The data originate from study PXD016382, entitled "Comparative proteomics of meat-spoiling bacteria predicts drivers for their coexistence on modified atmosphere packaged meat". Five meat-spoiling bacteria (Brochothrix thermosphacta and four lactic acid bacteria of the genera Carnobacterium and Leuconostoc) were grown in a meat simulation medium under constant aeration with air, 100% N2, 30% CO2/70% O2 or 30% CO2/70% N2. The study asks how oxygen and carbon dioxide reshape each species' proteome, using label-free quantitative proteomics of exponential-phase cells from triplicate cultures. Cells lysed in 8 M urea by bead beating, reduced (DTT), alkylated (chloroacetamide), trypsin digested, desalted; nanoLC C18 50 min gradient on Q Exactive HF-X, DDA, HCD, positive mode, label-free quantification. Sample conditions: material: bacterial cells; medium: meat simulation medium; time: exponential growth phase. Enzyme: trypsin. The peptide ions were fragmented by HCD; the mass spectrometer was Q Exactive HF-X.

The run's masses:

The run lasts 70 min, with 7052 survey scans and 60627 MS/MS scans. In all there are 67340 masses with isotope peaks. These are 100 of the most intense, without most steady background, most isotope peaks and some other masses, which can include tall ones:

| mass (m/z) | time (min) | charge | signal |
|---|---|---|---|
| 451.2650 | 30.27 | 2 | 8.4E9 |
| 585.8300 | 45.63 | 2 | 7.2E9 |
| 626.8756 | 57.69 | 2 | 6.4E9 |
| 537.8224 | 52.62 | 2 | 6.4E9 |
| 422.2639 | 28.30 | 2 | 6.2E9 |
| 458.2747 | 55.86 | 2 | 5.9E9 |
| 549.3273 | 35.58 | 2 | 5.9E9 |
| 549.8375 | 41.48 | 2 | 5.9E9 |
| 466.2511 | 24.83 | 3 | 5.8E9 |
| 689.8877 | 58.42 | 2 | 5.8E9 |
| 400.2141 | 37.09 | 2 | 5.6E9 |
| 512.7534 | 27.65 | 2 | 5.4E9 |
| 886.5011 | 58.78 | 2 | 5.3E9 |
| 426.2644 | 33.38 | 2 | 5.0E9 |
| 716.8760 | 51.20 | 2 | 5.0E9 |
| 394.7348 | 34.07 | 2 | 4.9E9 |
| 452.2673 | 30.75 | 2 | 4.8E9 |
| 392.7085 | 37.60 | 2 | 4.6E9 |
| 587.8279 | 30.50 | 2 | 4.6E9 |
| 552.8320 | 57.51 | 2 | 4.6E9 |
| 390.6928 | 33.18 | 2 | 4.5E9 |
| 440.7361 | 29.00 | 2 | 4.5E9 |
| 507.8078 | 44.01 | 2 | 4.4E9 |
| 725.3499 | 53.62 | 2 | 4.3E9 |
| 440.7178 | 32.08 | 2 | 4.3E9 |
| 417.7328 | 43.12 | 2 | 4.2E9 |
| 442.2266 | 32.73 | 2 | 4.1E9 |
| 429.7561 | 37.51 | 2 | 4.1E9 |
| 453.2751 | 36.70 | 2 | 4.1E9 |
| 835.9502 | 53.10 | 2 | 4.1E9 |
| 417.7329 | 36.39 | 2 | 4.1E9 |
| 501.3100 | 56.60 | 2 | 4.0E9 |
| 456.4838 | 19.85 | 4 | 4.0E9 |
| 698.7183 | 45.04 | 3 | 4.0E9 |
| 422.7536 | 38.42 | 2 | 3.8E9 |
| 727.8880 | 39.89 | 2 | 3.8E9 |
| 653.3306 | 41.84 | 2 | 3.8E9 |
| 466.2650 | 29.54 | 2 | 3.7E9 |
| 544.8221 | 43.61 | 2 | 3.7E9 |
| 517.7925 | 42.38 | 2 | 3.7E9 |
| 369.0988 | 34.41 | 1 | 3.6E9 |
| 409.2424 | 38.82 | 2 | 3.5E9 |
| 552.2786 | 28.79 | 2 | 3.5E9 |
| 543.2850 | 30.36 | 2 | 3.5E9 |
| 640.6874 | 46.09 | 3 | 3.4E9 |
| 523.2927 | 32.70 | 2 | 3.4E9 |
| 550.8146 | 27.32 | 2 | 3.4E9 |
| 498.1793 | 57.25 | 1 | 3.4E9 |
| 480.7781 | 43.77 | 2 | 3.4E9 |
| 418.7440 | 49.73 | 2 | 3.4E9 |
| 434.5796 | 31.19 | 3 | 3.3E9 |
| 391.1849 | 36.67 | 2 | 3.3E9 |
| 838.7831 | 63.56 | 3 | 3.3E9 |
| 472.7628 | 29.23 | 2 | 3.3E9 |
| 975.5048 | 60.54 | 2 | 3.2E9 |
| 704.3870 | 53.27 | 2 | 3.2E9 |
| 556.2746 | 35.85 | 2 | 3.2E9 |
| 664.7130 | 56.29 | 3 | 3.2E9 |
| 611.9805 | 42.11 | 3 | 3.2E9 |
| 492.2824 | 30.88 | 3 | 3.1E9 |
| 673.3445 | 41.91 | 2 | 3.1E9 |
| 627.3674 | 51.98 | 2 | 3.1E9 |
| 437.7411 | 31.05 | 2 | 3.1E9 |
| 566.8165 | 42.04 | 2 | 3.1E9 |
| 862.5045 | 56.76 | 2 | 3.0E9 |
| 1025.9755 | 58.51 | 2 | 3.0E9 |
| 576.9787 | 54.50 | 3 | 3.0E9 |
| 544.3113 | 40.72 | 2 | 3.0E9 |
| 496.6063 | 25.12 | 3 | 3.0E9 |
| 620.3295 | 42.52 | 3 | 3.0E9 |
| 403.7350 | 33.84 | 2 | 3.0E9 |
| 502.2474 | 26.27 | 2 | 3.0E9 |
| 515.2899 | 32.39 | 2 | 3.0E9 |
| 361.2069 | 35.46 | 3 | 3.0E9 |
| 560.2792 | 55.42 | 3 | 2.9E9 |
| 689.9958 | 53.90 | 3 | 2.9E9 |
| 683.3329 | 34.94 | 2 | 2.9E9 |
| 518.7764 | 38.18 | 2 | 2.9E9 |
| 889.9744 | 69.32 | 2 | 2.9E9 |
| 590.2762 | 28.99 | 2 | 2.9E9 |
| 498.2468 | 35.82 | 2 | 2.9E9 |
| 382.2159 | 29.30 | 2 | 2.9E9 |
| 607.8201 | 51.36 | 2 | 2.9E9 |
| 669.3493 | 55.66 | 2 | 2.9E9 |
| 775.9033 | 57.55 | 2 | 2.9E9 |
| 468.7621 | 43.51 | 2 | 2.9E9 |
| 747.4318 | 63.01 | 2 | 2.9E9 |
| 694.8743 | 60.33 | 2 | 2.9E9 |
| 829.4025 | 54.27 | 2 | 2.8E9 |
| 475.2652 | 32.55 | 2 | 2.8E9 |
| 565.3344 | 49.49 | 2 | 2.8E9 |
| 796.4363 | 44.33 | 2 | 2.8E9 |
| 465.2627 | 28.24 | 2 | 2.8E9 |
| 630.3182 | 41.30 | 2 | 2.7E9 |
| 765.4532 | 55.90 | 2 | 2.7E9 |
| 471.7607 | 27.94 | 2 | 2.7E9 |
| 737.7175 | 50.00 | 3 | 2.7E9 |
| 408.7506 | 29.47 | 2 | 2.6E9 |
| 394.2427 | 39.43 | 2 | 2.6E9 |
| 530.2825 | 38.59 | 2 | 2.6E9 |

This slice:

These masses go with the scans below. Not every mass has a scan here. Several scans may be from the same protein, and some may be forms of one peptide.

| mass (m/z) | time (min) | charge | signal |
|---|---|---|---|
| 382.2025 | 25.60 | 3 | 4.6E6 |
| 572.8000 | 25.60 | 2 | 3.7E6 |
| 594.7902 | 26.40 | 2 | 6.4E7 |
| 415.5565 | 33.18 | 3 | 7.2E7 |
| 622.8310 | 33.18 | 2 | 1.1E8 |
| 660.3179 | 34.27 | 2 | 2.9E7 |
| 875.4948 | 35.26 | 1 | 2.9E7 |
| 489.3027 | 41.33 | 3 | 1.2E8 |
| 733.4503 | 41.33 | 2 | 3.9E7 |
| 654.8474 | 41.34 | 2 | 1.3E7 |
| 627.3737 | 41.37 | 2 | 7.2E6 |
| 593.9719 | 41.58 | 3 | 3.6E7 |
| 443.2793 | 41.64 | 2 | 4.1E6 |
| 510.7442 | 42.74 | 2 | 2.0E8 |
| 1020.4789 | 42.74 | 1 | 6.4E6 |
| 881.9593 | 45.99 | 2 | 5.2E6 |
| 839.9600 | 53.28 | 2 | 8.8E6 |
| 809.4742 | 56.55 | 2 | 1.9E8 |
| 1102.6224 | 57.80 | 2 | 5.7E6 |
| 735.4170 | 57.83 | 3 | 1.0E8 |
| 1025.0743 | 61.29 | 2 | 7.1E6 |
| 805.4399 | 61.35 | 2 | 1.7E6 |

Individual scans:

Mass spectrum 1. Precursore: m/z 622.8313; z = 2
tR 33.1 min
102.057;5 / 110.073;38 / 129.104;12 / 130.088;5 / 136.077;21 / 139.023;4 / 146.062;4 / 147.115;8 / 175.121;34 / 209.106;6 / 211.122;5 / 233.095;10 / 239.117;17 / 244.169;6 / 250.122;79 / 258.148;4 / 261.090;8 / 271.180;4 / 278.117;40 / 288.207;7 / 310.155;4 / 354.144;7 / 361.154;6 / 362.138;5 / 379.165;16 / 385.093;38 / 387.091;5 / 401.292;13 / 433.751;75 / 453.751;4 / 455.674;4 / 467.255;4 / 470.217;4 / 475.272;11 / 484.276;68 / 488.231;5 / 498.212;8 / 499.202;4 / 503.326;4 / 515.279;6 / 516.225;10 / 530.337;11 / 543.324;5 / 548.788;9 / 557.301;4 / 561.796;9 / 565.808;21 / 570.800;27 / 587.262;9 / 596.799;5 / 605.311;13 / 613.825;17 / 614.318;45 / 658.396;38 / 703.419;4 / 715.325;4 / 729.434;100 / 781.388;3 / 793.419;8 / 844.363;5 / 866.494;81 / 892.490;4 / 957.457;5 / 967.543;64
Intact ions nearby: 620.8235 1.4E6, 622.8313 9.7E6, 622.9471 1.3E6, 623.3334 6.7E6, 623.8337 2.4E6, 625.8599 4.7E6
Possible peptides:
#1 NYTHAQELIR (confident, 99%)
From: FAD-dependent oxidoreductase (KII88_06195, A0AB35G018)
Assignments: immonium E = 102.06, immonium H = 110.07, immonium Y = 136.08, y1 = 175.12, int HA = 209.11, int TH-CO = 211.12, int TH = 239.12, a2 = 250.12, b2-NH3 = 261.09, y2-NH3 = 271.18, b2 = 278.12, y2 = 288.21, int THA = 310.16, b3-H2O = 361.15, b3-NH3 = 362.14, b3 = 379.17, y3 = 401.29, y7²⁺ = 433.75, y8-H2O²⁺ = 475.27, y8²⁺ = 484.28, a4 = 488.23, b4-H2O = 498.21, b4-NH3 = 499.20, b4 = 516.23, y4 = 530.34, y9²⁺ = 565.81, b5 = 587.26, precursor-H2O²⁺ = 613.83, precursor-NH3²⁺ = 614.32, y5 = 658.40, b6 = 715.33, y6 = 729.43, b7 = 844.36, y7 = 866.49, b8 = 957.46, y8 = 967.54

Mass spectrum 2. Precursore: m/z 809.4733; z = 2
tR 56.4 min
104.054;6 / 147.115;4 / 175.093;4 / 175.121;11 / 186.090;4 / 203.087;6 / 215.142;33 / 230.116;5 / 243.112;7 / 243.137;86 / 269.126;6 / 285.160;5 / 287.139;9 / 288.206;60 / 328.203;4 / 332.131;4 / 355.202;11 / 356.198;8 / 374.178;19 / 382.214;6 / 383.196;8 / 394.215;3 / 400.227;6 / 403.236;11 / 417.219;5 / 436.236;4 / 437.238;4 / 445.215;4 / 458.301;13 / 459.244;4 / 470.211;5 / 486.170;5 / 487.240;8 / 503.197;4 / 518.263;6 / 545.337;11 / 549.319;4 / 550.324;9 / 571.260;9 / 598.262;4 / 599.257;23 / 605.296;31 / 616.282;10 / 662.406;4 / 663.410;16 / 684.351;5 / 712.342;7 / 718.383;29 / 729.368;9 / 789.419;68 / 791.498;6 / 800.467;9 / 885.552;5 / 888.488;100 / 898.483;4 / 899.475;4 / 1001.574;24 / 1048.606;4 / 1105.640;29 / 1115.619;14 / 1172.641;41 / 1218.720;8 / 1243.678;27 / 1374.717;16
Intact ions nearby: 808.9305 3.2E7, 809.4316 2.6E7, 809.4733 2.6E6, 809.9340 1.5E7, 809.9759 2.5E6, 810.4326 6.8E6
Possible peptides:
#1 QGTLIGYNLISPTIK (probable, 90%)
From: FAD-dependent oxidoreductase (KII88_06195, A0AB35G018)
Assignments: y1 = 147.12, b2 = 186.09, b3-H2O = 269.13, b3 = 287.14, b4-H2O = 382.21, b4-NH3 = 383.20, b4 = 400.23, y4 = 458.30, y5 = 545.34, precursor-H2O²⁺ = 800.47, y8 = 885.55, y10 = 1105.64, y11 = 1218.72
Apparently also in the isolation window: IEMAGNIVALSDDIR/2 at m/z 808.93, with y1 = 175.12, b2 = 243.14, y2 = 288.21, b3 = 374.18, y3 = 403.24, b4 = 445.22, y4 = 518.26, y5 = 605.30, b6 = 616.28, y6 = 718.38, b7 = 729.37, y7 = 789.42, y8 = 888.49, b9 = 899.48, y9 = 1001.57, y10 = 1115.62, y11 = 1172.64, y12 = 1243.68, y13 = 1374.72

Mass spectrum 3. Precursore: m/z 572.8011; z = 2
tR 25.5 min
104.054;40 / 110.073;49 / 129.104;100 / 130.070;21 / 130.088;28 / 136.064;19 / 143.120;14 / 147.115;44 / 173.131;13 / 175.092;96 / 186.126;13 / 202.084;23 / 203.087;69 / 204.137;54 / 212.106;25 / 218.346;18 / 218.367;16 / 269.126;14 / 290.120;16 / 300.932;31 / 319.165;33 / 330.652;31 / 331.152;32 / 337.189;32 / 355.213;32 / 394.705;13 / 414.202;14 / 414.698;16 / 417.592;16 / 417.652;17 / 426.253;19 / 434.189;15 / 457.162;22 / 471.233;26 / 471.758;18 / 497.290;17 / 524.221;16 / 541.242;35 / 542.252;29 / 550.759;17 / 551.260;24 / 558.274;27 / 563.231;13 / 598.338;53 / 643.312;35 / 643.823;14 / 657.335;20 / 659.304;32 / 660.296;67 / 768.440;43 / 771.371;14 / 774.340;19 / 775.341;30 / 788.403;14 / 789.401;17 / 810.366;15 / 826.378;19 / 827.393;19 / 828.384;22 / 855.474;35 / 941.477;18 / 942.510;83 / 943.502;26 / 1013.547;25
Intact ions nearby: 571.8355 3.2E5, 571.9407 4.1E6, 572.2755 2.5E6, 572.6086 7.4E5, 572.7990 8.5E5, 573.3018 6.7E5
Possible peptides:
#1 MASSGLTAAHAK (confident, 99%)
From: FAD-dependent oxidoreductase (KII88_06195, A0AB35G018)
Assignments: immonium M = 104.05, immonium H = 110.07, y1-H2O = 129.10, y1-NH3 = 130.09, y1 = 147.12, a2 = 175.09, b2 = 203.09, b3 = 290.12, y3 = 355.21, y4 = 426.25, y10²⁺ = 471.76, y5 = 497.29, y6 = 598.34, y8 = 768.44, y9 = 855.47, y10 = 942.51, y11 = 1013.55

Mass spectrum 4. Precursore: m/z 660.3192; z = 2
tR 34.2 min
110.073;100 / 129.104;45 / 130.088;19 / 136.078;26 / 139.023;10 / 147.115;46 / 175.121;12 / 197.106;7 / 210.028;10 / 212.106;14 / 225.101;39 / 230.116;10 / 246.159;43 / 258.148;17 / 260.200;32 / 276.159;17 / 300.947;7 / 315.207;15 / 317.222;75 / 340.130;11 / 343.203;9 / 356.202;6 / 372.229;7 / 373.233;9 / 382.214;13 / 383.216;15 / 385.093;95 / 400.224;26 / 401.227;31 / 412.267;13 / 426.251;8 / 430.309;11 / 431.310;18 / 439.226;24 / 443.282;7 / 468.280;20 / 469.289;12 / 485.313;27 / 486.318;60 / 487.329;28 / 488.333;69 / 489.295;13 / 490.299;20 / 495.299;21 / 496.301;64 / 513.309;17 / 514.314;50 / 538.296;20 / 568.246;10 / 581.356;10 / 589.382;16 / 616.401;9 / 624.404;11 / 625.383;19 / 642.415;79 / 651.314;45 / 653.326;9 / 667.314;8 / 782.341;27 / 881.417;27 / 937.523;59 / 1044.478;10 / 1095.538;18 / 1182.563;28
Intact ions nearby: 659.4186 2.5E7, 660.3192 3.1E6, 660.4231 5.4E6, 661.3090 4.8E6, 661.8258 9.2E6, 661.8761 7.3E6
Possible peptides:
#1 HSDVEVDVYEK (confident, 99%)
From: FAD-dependent oxidoreductase (KII88_06195, A0AB35G018)
Assignments: immonium H = 110.07, y1-H2O = 129.10, y1-NH3 = 130.09, immonium Y = 136.08, y1 = 147.12, a2 = 197.11, b2 = 225.10, y2-H2O = 258.15, y2 = 276.16, b3 = 340.13, y3 = 439.23, y4 = 538.30, b5 = 568.25, precursor-H2O²⁺ = 651.31, y5 = 653.33, b6 = 667.31, b7 = 782.34, b8 = 881.42, b9 = 1044.48, y9 = 1095.54, y10 = 1182.56

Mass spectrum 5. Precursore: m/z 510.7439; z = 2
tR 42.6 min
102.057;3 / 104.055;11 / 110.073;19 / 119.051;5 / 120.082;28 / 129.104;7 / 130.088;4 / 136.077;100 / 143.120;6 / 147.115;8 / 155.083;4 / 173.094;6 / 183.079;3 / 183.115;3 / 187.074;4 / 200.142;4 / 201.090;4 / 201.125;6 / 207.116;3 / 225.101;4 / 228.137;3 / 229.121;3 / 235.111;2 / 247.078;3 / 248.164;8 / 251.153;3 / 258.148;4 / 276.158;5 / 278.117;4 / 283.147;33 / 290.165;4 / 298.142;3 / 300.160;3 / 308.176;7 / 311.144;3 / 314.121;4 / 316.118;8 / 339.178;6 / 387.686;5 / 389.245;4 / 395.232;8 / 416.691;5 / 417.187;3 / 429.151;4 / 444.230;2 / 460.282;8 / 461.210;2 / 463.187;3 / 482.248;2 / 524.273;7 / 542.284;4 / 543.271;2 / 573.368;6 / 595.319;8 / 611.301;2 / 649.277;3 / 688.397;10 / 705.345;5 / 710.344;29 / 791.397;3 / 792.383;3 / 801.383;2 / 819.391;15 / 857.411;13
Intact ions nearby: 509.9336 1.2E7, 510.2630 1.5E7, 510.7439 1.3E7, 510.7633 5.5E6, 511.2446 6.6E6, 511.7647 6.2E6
Possible peptides:
#1 YFDAEFTK (confident, 99%)
From: FAD-dependent oxidoreductase (KII88_06195, A0AB35G018)
Assignments: immonium E = 102.06, immonium F = 120.08, y1-H2O = 129.10, y1-NH3 = 130.09, immonium Y = 136.08, y1 = 147.12, int AE-CO = 173.09, int AE-H2O = 183.08, int DA = 187.07, int AE = 201.09, y2 = 248.16, a2 = 283.15, b2 = 311.14, int DAE = 316.12, y3 = 395.23, int FDAE = 463.19, y4 = 524.27, y5 = 595.32, y6 = 710.34, y7 = 857.41

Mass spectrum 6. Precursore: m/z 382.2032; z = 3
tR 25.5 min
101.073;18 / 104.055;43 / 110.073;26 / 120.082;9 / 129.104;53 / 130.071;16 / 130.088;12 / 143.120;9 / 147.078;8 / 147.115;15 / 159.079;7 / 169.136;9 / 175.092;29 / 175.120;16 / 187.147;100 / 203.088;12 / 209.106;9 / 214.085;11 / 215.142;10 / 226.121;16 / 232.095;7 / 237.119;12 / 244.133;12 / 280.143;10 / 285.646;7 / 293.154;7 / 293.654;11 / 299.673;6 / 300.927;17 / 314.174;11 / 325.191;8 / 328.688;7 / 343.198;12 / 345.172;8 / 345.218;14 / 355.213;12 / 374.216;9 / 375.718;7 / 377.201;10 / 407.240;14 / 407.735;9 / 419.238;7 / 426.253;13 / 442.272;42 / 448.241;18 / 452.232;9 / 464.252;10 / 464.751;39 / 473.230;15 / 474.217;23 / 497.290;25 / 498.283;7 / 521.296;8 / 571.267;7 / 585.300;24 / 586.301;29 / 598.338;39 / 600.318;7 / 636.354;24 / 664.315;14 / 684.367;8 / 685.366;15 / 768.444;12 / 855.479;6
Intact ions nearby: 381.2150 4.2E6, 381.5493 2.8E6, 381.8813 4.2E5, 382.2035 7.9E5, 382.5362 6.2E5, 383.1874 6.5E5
The same neutral mass as scan 3, at another charge and at about the same time. Shared peaks include that scan's b2, y1, y3, y4, y5, y6, y8 and y9.
Possible peptides:
#1 MASSGLTAAHAK (confident, 99%)
From: FAD-dependent oxidoreductase (KII88_06195, A0AB35G018)
Assignments: immonium M = 104.06, immonium H = 110.07, y1-H2O = 129.10, y1-NH3 = 130.09, y1 = 147.12, a2 = 175.09, b2 = 203.09, int SSG-H2O = 214.09, int TAA-H2O = 226.12, int SSG = 232.10, int TAA = 244.13, int AAH = 280.14, y6²⁺ = 299.67, y3 = 355.21, y8-H2O²⁺ = 375.72, y9-H2O²⁺ = 419.24, y4 = 426.25, y5 = 497.29, y6 = 598.34, y8 = 768.44, y9 = 855.48

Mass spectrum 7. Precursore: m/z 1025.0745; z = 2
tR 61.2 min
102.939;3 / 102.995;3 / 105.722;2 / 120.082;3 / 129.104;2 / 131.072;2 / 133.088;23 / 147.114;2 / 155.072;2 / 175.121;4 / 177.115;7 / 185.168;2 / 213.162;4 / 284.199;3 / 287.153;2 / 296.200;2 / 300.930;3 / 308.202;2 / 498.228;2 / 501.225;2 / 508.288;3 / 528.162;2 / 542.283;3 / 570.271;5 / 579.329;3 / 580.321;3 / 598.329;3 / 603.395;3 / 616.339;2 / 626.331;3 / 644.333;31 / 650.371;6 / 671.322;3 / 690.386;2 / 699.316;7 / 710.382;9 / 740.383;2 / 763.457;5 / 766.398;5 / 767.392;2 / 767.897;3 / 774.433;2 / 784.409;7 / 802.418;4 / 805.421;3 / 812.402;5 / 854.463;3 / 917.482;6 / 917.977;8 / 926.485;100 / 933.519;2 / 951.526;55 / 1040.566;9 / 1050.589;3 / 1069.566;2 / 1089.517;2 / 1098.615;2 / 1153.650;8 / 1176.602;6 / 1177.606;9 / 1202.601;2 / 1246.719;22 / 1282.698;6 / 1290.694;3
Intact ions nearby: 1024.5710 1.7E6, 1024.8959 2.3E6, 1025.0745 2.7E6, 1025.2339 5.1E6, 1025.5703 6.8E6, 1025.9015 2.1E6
Possible peptides:
#1 LVASTGSWPVVPPIPGIDDK selected as M+1 (probable, 90%)
From: FAD-dependent oxidoreductase (KII88_06195, A0AB35G018)
Assignments: y1-H2O = 129.10, y1 = 147.11, a2 = 185.17, b2 = 213.16, b3 = 284.20, int PVV = 296.20, int PPI = 308.20, int PGIDD = 498.23, b7-H2O = 598.33, int PVVPPI = 603.40, b7 = 616.34, y6 = 644.33, b8-H2O = 784.41, b8 = 802.42, y8 = 854.46, y9-H2O = 933.52, y9 = 951.53, y10 = 1050.59, y12 = 1246.72

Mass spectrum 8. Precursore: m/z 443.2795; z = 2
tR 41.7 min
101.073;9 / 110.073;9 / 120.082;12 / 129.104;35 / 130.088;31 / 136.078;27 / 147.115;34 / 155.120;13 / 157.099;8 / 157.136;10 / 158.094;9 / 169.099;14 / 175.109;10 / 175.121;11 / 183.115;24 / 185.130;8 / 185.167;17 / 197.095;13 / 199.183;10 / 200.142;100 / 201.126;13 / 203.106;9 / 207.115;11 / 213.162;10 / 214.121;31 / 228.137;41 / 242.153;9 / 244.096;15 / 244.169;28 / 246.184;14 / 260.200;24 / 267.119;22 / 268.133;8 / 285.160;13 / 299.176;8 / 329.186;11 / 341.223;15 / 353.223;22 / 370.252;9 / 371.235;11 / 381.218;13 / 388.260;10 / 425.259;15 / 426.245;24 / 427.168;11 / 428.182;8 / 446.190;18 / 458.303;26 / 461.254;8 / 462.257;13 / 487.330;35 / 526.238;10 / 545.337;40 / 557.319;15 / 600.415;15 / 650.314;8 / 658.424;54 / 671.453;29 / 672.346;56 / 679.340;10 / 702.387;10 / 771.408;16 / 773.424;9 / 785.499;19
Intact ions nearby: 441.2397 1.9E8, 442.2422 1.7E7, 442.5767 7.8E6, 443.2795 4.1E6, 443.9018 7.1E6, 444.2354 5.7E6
Relative to scan 2, the neutral mass is about 732.39 Da lighter. The peaks in common include that scan's y1, y4 and y5.
Possible peptides:
#1 NLISPTIK (confident, 98%)
From: FAD-dependent oxidoreductase (KII88_06195, A0AB35G018)
Assignments: y1-H2O = 129.10, y1-NH3 = 130.09, y1 = 147.12, a2 = 200.14, b2 = 228.14, y2 = 260.20, b3 = 341.22, y4 = 458.30, y5 = 545.34, y6 = 658.42

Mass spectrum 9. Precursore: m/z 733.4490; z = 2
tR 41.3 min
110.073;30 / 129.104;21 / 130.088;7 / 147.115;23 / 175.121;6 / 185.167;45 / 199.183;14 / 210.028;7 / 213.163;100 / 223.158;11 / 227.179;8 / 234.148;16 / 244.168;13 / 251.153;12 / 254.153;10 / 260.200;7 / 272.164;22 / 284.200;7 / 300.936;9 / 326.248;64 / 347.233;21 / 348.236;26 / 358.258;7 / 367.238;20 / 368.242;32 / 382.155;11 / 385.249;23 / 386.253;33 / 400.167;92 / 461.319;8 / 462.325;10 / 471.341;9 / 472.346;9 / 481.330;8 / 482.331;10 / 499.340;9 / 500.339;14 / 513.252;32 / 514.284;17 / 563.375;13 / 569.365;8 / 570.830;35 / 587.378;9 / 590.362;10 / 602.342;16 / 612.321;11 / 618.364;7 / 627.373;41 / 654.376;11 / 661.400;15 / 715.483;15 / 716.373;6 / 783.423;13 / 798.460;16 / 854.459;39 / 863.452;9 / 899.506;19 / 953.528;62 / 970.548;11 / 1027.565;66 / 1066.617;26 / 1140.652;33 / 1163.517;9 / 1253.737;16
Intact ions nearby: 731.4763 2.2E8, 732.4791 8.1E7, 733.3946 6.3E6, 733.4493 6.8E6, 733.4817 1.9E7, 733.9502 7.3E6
Possible peptides:
#1 VIIIGATHAGTATIK (confident, 99%)
From: FAD-dependent oxidoreductase (KII88_06195, A0AB35G018)
Assignments: immonium H = 110.07, y1-H2O = 129.10, y1-NH3 = 130.09, y1 = 147.12, a2 = 185.17, int II-CO = 199.18, b2 = 213.16, int II = 227.18, y2 = 260.20, int IIG = 284.20, b3 = 326.25, y11²⁺ = 514.28, y12²⁺ = 570.83, y6 = 590.36, y13-H2O²⁺ = 618.36, y13²⁺ = 627.37, y7 = 661.40, y8 = 798.46, y9 = 899.51, y10 = 970.55, y11 = 1027.57, y12 = 1140.65, y13 = 1253.74

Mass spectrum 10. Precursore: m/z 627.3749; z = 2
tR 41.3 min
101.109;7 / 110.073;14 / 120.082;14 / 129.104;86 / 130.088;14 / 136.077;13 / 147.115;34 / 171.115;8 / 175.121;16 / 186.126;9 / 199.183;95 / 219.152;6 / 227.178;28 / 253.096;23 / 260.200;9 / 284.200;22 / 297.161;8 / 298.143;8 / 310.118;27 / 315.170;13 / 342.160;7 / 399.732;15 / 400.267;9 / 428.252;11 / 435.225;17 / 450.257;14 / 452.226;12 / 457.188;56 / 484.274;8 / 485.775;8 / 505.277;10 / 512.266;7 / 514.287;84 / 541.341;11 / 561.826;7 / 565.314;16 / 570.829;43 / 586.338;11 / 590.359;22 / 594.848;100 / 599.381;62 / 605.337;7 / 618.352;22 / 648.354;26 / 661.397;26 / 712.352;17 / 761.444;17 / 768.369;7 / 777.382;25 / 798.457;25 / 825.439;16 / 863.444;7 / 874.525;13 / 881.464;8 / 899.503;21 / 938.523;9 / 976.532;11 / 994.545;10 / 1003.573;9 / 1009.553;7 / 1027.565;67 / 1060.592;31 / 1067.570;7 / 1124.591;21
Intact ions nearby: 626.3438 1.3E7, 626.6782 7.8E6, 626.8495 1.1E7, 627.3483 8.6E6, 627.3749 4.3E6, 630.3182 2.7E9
Compared with scan 9, the neutral mass is about 212.15 Da lighter. Recurring here: scan 9's y2, y6, y7, y8, y9, y11, y11²⁺ and y12²⁺.
Possible peptides:
#1 IIGATHAGTATIK (confident, 99%)
From: FAD-dependent oxidoreductase (KII88_06195, A0AB35G018)
Assignments: immonium K = 101.11, immonium H = 110.07, y1-H2O = 129.10, y1-NH3 = 130.09, y1 = 147.12, int IG = 171.12, a2 = 199.18, b2 = 227.18, y2 = 260.20, b3 = 284.20, y8²⁺ = 399.73, y9²⁺ = 450.26, y10²⁺ = 485.78, y11-H2O²⁺ = 505.28, y11²⁺ = 514.29, y12-H2O²⁺ = 561.83, y12²⁺ = 570.83, y6 = 590.36, y7 = 661.40, y8 = 798.46, y9 = 899.50, b11-H2O = 976.53, b11 = 994.55, y11-H2O = 1009.55, y11 = 1027.57

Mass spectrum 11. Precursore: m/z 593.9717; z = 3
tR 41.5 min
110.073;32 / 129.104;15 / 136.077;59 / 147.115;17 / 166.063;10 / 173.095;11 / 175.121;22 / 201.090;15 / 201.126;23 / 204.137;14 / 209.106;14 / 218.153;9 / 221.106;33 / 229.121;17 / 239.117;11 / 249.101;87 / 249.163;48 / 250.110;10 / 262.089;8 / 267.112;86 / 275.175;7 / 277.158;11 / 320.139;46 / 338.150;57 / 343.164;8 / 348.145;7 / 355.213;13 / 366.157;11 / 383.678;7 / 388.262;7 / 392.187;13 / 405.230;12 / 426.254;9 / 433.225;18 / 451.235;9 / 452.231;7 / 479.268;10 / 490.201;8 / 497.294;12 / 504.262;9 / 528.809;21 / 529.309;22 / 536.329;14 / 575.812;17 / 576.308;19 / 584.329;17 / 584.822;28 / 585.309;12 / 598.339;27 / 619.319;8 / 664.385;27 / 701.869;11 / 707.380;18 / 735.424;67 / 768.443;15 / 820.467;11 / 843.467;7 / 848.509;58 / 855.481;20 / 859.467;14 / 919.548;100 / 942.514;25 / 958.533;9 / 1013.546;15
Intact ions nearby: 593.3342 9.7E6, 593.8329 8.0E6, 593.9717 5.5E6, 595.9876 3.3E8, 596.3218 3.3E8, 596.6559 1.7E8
Possible peptides:
#1 LYDLNM[+15.9949]ASSGLTAAHAK selected as M+1 (confident, 99%)
From: FAD-dependent oxidoreductase (KII88_06195, A0AB35G018)
Assignments: immonium H = 110.07, y1-H2O = 129.10, immonium Y = 136.08, y1 = 147.12, y2-NH3 = 201.13, y2 = 218.15, a2 = 249.16, b2 = 277.16, int DLN = 343.16, y3 = 355.21, b3 = 392.19, y4 = 426.25, int DLNM[+15.9949] = 490.20, y5 = 497.29, y6 = 598.34, b5 = 619.32, y8 = 768.44, y9 = 855.48, y10 = 942.51, y11 = 1013.55

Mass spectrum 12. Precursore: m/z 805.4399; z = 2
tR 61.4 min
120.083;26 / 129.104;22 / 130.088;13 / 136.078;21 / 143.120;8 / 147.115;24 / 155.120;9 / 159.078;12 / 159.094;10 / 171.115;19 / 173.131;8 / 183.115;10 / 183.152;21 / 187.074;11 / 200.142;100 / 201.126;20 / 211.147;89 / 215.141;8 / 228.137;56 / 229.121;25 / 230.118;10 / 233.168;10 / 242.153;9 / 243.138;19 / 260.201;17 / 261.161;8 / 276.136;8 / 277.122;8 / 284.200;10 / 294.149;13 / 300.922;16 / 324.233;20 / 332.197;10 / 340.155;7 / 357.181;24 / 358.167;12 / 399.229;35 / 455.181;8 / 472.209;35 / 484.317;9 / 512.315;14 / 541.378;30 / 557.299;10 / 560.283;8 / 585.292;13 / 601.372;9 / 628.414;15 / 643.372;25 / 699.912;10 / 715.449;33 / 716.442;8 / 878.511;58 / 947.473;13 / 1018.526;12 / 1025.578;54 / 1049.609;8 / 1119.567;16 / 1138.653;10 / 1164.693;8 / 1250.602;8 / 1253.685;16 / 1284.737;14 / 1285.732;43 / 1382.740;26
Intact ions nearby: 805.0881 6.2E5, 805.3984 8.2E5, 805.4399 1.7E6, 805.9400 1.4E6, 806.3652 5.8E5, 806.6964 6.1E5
Possible peptides:
#1 NIEDLFYSSPAILK (confident, 99%)
From: FAD-dependent oxidoreductase (KII88_06195, A0AB35G018)
Assignments: immonium F = 120.08, y1-H2O = 129.10, y1-NH3 = 130.09, immonium Y = 136.08, y1 = 147.12, a2 = 200.14, int DL-CO = 201.13, int IE-CO = 215.14, b2 = 228.14, int DL = 229.12, int LF-CO = 233.17, int IE = 243.14, y2 = 260.20, int LF = 261.16, b3-NH3 = 340.16, b3 = 357.18, int IED = 358.17, b4-NH3 = 455.18, b4 = 472.21, y5 = 541.38, a5 = 557.30, b5 = 585.29, y6 = 628.41, y7 = 715.45, y8 = 878.51, y9 = 1025.58, y10 = 1138.65, y11 = 1253.69, y12 = 1382.74

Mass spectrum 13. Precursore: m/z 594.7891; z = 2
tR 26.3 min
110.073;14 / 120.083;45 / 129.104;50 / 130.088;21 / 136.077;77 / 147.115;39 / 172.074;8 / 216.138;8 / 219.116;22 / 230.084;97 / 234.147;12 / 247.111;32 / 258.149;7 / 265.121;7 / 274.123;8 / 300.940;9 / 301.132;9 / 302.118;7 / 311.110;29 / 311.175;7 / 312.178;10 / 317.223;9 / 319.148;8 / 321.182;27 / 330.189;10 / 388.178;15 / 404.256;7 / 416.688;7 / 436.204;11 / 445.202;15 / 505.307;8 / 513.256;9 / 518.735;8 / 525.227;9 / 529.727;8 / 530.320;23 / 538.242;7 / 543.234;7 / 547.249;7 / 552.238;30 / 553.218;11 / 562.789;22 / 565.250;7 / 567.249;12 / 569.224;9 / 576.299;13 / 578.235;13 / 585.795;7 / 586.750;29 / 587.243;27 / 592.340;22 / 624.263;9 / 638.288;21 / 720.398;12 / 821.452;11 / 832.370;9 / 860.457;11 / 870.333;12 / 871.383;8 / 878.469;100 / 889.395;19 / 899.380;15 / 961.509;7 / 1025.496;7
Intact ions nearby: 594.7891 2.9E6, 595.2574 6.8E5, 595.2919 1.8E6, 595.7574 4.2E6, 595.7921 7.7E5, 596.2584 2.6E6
Possible peptides:
#1 YM[+15.9949]GTQSTSGLK (confident, 99%)
From: FAD-dependent oxidoreductase (KII88_06195, A0AB35G018)
Assignments: y1-H2O = 129.10, y1-NH3 = 130.09, immonium Y = 136.08, y1 = 147.12, b2-CH4SO = 247.11, int SGL = 258.15, b2 = 311.11, y3 = 317.22, y4 = 404.26, y5 = 505.31, y10²⁺ = 513.26, precursor-CH4SO²⁺ = 562.79, y6 = 592.34, y7 = 720.40, y8 = 821.45, y9-H2O = 860.46, y9 = 878.47, y10-CH4SO = 961.51

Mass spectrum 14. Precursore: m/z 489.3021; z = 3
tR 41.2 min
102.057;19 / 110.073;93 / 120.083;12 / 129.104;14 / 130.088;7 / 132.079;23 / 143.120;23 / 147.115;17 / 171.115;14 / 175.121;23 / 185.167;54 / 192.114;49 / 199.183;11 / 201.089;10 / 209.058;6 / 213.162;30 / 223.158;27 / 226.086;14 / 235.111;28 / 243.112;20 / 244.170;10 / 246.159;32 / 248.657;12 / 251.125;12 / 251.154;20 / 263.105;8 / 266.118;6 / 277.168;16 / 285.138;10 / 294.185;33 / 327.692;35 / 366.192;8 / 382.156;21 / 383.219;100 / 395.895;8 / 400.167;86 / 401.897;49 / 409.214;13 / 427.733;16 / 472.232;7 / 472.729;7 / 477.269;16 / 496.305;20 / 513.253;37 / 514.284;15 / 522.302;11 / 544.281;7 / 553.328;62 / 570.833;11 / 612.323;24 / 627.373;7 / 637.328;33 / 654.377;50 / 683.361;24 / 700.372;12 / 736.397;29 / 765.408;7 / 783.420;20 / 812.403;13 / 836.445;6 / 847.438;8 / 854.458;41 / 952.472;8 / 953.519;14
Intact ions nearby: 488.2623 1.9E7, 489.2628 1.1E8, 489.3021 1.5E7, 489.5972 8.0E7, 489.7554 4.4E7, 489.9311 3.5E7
Same neutral mass as scan 9, in a different charge state and at about the same time. Recurring here: scan 9's b2, y1, y11²⁺, y12²⁺ and y13²⁺.
Possible peptides:
#1 VIIIGATHAGTATIK (probable, 90%)
From: FAD-dependent oxidoreductase (KII88_06195, A0AB35G018)
Assignments: immonium H = 110.07, y1-H2O = 129.10, y1-NH3 = 130.09, y1 = 147.12, a2 = 185.17, b2 = 213.16, y11²⁺ = 514.28, b12²⁺ = 553.33, y12²⁺ = 570.83, y13²⁺ = 627.37, y10-NH3 = 953.52

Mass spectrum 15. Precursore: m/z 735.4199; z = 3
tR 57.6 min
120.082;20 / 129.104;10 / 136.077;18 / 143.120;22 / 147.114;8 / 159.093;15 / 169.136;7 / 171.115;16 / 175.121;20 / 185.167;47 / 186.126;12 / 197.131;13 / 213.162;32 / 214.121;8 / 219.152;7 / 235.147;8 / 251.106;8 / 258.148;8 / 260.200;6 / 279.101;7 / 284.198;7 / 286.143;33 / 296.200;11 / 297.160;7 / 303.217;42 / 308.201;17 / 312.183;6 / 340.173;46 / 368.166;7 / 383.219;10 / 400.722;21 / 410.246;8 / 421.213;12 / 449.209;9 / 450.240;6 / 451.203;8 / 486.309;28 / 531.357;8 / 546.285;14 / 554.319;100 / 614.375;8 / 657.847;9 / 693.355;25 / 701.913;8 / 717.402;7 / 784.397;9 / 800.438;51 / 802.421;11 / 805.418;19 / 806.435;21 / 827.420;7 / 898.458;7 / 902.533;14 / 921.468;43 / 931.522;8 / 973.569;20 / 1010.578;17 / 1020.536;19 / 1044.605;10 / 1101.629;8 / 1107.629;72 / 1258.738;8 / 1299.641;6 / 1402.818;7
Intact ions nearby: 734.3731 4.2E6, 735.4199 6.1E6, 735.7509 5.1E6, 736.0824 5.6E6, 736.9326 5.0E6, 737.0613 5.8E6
Possible peptides:
#1 LVASTGSWPVVPPIPGIDDKR (probable, 90%)
From: FAD-dependent oxidoreductase (KII88_06195, A0AB35G018)
Assignments: int VA-CO = 143.12, immonium W = 159.09, int PV-CO = 169.14, int VA = 171.12, y1 = 175.12, a2 = 185.17, int PV = 197.13, b2 = 213.16, int VAS = 258.15, b3 = 284.20, int GID = 286.14, int PVV = 296.20, y2 = 303.22, int PPI = 308.20, y7²⁺ = 400.72, y10²⁺ = 554.32, y13²⁺ = 701.91, y7 = 800.44, b8 = 802.42, y9 = 1010.58, y10 = 1107.63, y13 = 1402.82

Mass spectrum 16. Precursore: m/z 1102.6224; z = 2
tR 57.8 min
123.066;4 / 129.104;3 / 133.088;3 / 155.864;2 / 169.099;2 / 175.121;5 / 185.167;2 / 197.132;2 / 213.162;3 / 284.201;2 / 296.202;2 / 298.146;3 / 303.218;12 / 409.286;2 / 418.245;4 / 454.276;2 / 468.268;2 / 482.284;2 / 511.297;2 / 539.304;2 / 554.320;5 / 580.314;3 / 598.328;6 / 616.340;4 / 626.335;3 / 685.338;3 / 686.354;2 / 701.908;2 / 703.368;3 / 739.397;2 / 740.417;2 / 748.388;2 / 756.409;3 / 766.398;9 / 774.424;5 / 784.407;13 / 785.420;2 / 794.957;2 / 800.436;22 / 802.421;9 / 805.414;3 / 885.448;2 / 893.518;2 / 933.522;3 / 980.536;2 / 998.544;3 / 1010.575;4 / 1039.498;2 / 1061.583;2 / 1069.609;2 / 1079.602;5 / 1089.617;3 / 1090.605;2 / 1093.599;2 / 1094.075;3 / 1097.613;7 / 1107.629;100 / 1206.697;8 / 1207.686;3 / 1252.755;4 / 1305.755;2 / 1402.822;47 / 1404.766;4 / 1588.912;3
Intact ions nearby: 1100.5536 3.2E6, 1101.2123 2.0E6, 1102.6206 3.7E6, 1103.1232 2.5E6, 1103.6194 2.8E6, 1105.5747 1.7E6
Same neutral mass as scan 15, at another charge and at about the same time. Shared peaks include that scan's y1, y2, y7, y9, y10, y10²⁺, y13 and y13²⁺.
Possible peptides:
#1 LVASTGSWPVVPPIPGIDDKR (confident, 99%)
From: FAD-dependent oxidoreductase (KII88_06195, A0AB35G018)
Assignments: y1 = 175.12, a2 = 185.17, int PV = 197.13, b2 = 213.16, b3 = 284.20, int PVV = 296.20, y2 = 303.22, y3 = 418.25, b5-H2O = 454.28, int WPVV = 482.28, b6-H2O = 511.30, y10²⁺ = 554.32, b7-H2O = 598.33, b7 = 616.34, y6-NH3 = 686.35, y13²⁺ = 701.91, a8 = 774.42, b8-H2O = 784.41, y14²⁺ = 794.96, y7 = 800.44, b8 = 802.42, b10-H2O = 980.54, b10 = 998.54, y9 = 1010.58, b11-H2O = 1079.60, y10-H2O = 1089.62, y10-NH3 = 1090.61, b11 = 1097.61, y10 = 1107.63, y11 = 1206.70, y12 = 1305.76, y13 = 1402.82, y14 = 1588.91

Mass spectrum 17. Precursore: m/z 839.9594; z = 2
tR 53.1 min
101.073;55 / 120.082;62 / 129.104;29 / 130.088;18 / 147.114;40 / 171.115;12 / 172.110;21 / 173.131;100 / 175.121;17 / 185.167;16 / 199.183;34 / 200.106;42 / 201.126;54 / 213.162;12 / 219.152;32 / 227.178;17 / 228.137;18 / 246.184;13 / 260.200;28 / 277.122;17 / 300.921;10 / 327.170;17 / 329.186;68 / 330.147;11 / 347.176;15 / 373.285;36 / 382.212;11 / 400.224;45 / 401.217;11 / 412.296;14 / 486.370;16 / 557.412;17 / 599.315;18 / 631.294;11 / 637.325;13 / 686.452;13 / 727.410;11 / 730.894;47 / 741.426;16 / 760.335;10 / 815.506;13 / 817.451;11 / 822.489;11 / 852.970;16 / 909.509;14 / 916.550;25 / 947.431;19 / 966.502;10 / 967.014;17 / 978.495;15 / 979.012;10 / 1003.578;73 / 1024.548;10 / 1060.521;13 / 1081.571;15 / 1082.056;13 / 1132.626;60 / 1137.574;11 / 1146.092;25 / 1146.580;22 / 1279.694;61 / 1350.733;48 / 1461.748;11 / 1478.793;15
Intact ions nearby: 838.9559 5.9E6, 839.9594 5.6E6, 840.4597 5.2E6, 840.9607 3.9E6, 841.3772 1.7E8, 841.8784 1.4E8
Possible peptides:
#1 TVQAFESTEEAIIIK (confident, 99%)
From: FAD-dependent oxidoreductase (KII88_06195, A0AB35G018)
Assignments: immonium Q = 101.07, immonium F = 120.08, y1-H2O = 129.10, y1-NH3 = 130.09, y1 = 147.11, int QA-CO = 172.11, a2 = 173.13, int II-CO = 199.18, int QA = 200.11, b2 = 201.13, int II = 227.18, int VQ = 228.14, y2 = 260.20, int FE = 277.12, b3 = 329.19, int QAF = 347.18, y3 = 373.29, b4-H2O = 382.21, b4 = 400.22, y4 = 486.37, y5 = 557.41, y6 = 686.45, y13-H2O²⁺ = 730.89, y8 = 916.55, y9 = 1003.58, y10 = 1132.63, y11 = 1279.69, y12 = 1350.73, y13 = 1478.79

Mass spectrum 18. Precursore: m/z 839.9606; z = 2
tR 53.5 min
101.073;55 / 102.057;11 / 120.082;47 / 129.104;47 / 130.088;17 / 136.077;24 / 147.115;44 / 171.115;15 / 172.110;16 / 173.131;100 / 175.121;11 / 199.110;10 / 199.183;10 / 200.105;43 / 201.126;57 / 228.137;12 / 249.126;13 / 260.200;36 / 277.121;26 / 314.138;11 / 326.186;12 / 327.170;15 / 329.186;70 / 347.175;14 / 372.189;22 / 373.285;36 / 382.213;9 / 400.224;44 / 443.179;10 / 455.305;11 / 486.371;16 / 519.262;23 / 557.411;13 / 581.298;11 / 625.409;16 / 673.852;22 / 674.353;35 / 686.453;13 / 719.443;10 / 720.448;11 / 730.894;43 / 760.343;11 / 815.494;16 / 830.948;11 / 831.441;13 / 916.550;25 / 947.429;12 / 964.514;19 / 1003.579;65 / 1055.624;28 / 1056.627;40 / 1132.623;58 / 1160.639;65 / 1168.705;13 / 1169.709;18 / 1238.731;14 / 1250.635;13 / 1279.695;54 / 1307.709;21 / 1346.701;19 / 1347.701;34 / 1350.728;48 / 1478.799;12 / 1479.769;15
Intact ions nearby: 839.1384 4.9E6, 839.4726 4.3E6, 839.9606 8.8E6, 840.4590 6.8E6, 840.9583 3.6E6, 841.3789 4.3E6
Same precursor as scan 17 and at about the same time. Shared peaks include that scan's y5, y6, y8, y9, y10, y11, y12 and y13.
Possible peptides:
#1 TVQAFESTEEAIIIK (confident, 99%)
From: FAD-dependent oxidoreductase (KII88_06195, A0AB35G018)
Assignments: immonium Q = 101.07, immonium E = 102.06, immonium F = 120.08, y1-H2O = 129.10, y1-NH3 = 130.09, y1 = 147.12, int QA-CO = 172.11, a2 = 173.13, int QA = 200.11, b2 = 201.13, int VQ = 228.14, int FE-CO = 249.13, y2 = 260.20, int FE = 277.12, b3 = 329.19, int QAF = 347.18, y3 = 373.29, b4-H2O = 382.21, b4 = 400.22, y4 = 486.37, y5 = 557.41, y6 = 686.45, y13-H2O²⁺ = 730.89, y7 = 815.49, precursor-H2O²⁺ = 830.95, precursor-NH3²⁺ = 831.44, y8 = 916.55, y9 = 1003.58, y10 = 1132.62, y11 = 1279.70, y12 = 1350.73, y13 = 1478.80
Apparently also in the isolation window: KAAALGITTLDIPTDENATTASVIK/3 at m/z 838.80, with b5 = 455.31, b7 = 625.41, y7 = 719.44, b11 = 1055.62, b12 = 1168.71, y13 = 1346.70

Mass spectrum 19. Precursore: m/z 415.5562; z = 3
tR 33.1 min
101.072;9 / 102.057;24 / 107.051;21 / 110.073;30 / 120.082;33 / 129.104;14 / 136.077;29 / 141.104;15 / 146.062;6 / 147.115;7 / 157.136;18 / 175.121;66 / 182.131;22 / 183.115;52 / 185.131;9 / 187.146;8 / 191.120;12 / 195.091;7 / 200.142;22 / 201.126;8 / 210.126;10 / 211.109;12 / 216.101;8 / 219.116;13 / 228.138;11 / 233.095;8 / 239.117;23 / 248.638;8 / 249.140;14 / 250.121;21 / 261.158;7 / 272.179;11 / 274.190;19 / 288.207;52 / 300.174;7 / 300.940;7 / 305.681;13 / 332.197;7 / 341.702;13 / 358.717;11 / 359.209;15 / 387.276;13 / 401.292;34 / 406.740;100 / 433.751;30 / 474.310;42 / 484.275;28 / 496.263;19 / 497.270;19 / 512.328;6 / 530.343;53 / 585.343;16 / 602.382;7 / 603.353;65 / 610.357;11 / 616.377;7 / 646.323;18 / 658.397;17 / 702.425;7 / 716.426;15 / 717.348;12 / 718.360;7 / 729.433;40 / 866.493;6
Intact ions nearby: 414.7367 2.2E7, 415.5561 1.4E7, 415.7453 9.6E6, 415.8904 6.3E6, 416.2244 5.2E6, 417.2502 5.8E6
Same neutral mass as scan 1, in a different charge state and at about the same time. Shared peaks include scan 1's y1, y2, y3, y5, y6, y7, y7²⁺ and y8²⁺.
Possible peptides:
#1 NYTHAQELIR (confident, 99%)
From: FAD-dependent oxidoreductase (KII88_06195, A0AB35G018)
Assignments: immonium Q = 101.07, immonium E = 102.06, immonium H = 110.07, immonium Y = 136.08, y1 = 175.12, a2 = 250.12, y2 = 288.21, y3 = 401.29, y7²⁺ = 433.75, y8²⁺ = 484.28, y4-H2O = 512.33, y5 = 658.40, y6 = 729.43, y7 = 866.49
Apparently also in the isolation window: QVESLVR/2 at m/z 415.75, with b2 = 228.14, y2 = 274.19, y3 = 387.28, y4 = 474.31, y5 = 603.35, y6 = 702.43

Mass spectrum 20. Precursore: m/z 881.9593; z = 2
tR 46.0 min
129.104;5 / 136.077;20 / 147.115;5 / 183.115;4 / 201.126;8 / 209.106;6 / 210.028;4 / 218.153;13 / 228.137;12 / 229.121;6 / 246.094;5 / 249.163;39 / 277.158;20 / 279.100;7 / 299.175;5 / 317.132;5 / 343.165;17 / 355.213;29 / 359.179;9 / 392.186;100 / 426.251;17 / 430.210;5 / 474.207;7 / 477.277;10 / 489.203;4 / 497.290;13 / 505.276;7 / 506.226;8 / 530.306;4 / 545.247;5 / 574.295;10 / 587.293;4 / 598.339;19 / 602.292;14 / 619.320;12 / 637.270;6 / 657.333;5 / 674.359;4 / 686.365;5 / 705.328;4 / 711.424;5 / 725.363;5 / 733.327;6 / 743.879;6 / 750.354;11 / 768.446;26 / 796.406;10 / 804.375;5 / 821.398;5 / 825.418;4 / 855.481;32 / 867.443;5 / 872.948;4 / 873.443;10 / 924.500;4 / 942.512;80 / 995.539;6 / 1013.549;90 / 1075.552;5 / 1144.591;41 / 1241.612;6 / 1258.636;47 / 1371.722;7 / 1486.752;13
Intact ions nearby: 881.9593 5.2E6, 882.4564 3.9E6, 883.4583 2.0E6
Relative to scan 6, this peptide measures about 618.32 Da heavier. The peaks in common include that scan's y1, y3, y4, y5, y6, y8 and y9. Shifted by that mass: scan 6's b2 to 821.40 (b7 here).
Possible peptides:
#1 LYDLNMASSGLTAAHAK (confident, 99%)
From: FAD-dependent oxidoreductase (KII88_06195, A0AB35G018)
Assignments: y1-H2O = 129.10, immonium Y = 136.08, y1 = 147.12, y2-NH3 = 201.13, int AH = 209.11, y2 = 218.15, int LN = 228.14, int DL = 229.12, int NM = 246.09, a2 = 249.16, b2 = 277.16, int YD = 279.10, int NMA = 317.13, int DLN = 343.17, y3 = 355.21, int LNM = 359.18, b3 = 392.19, y4 = 426.25, int DLNM = 474.21, a4 = 477.28, y5 = 497.29, b4 = 505.28, y6 = 598.34, b5-NH3 = 602.29, b5 = 619.32, y14²⁺ = 686.37, y7 = 711.42, b6-NH3 = 733.33, y15²⁺ = 743.88, b6 = 750.35, y8 = 768.45, b7-NH3 = 804.38, b7 = 821.40, y16²⁺ = 825.42, y9 = 855.48, precursor-H2O²⁺ = 872.95, precursor-NH3²⁺ = 873.44, y10-H2O = 924.50, y10 = 942.51, y11-H2O = 995.54, y11 = 1013.55, y12 = 1144.59, y13-NH3 = 1241.61, y13 = 1258.64, y14 = 1371.72, y15 = 1486.75

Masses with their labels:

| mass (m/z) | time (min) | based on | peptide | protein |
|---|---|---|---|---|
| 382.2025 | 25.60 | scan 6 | MASSGLTAAHAK | FAD-dependent oxidoreductase (A0AB35G018) |
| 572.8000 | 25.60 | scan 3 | MASSGLTAAHAK | FAD-dependent oxidoreductase (A0AB35G018) |
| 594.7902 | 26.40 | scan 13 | YM[+15.9949]GTQSTSGLK | FAD-dependent oxidoreductase (A0AB35G018) |
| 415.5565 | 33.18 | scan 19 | NYTHAQELIR | FAD-dependent oxidoreductase (A0AB35G018) |
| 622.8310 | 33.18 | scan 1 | NYTHAQELIR | FAD-dependent oxidoreductase (A0AB35G018) |
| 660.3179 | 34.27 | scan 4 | HSDVEVDVYEK | FAD-dependent oxidoreductase (A0AB35G018) |
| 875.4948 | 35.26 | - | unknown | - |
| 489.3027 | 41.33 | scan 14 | VIIIGATHAGTATIK | FAD-dependent oxidoreductase (A0AB35G018) |
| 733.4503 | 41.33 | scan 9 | VIIIGATHAGTATIK | FAD-dependent oxidoreductase (A0AB35G018) |
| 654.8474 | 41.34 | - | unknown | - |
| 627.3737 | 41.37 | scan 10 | IIGATHAGTATIK | FAD-dependent oxidoreductase (A0AB35G018) |
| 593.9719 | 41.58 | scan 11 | LYDLNM[+15.9949]ASSGLTAAHAK selected as M+1 | FAD-dependent oxidoreductase (A0AB35G018) |
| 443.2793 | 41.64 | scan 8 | NLISPTIK | FAD-dependent oxidoreductase (A0AB35G018) |
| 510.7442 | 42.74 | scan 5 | YFDAEFTK | FAD-dependent oxidoreductase (A0AB35G018) |
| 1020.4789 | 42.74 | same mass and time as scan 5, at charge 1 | YFDAEFTK | FAD-dependent oxidoreductase (A0AB35G018) |
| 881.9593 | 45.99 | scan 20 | LYDLNMASSGLTAAHAK | FAD-dependent oxidoreductase (A0AB35G018) |
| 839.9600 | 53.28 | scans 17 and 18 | TVQAFESTEEAIIIK | FAD-dependent oxidoreductase (A0AB35G018) |
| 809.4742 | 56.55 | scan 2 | QGTLIGYNLISPTIK | FAD-dependent oxidoreductase (A0AB35G018) |
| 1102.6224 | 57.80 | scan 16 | LVASTGSWPVVPPIPGIDDKR | FAD-dependent oxidoreductase (A0AB35G018) |
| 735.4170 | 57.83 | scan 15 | LVASTGSWPVVPPIPGIDDKR | FAD-dependent oxidoreductase (A0AB35G018) |
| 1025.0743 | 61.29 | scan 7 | LVASTGSWPVVPPIPGIDDK selected as M+1 | FAD-dependent oxidoreductase (A0AB35G018) |
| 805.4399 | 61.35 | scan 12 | NIEDLFYSSPAILK | FAD-dependent oxidoreductase (A0AB35G018) |

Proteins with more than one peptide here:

- Scans 1, 2, 3, 4, 5, 6, 7, 8, 9, 10, 11, 12, 13, 14, 15, 16, 17, 18, 19 and 20: 14 peptides of FAD-dependent oxidoreductase (KII88_06195, A0AB35G018). These scans cover residues 3-17, 23-33, 54-67, 107-127, 133-142, 188-195, 213-227 and 305-347 of its 448 residues.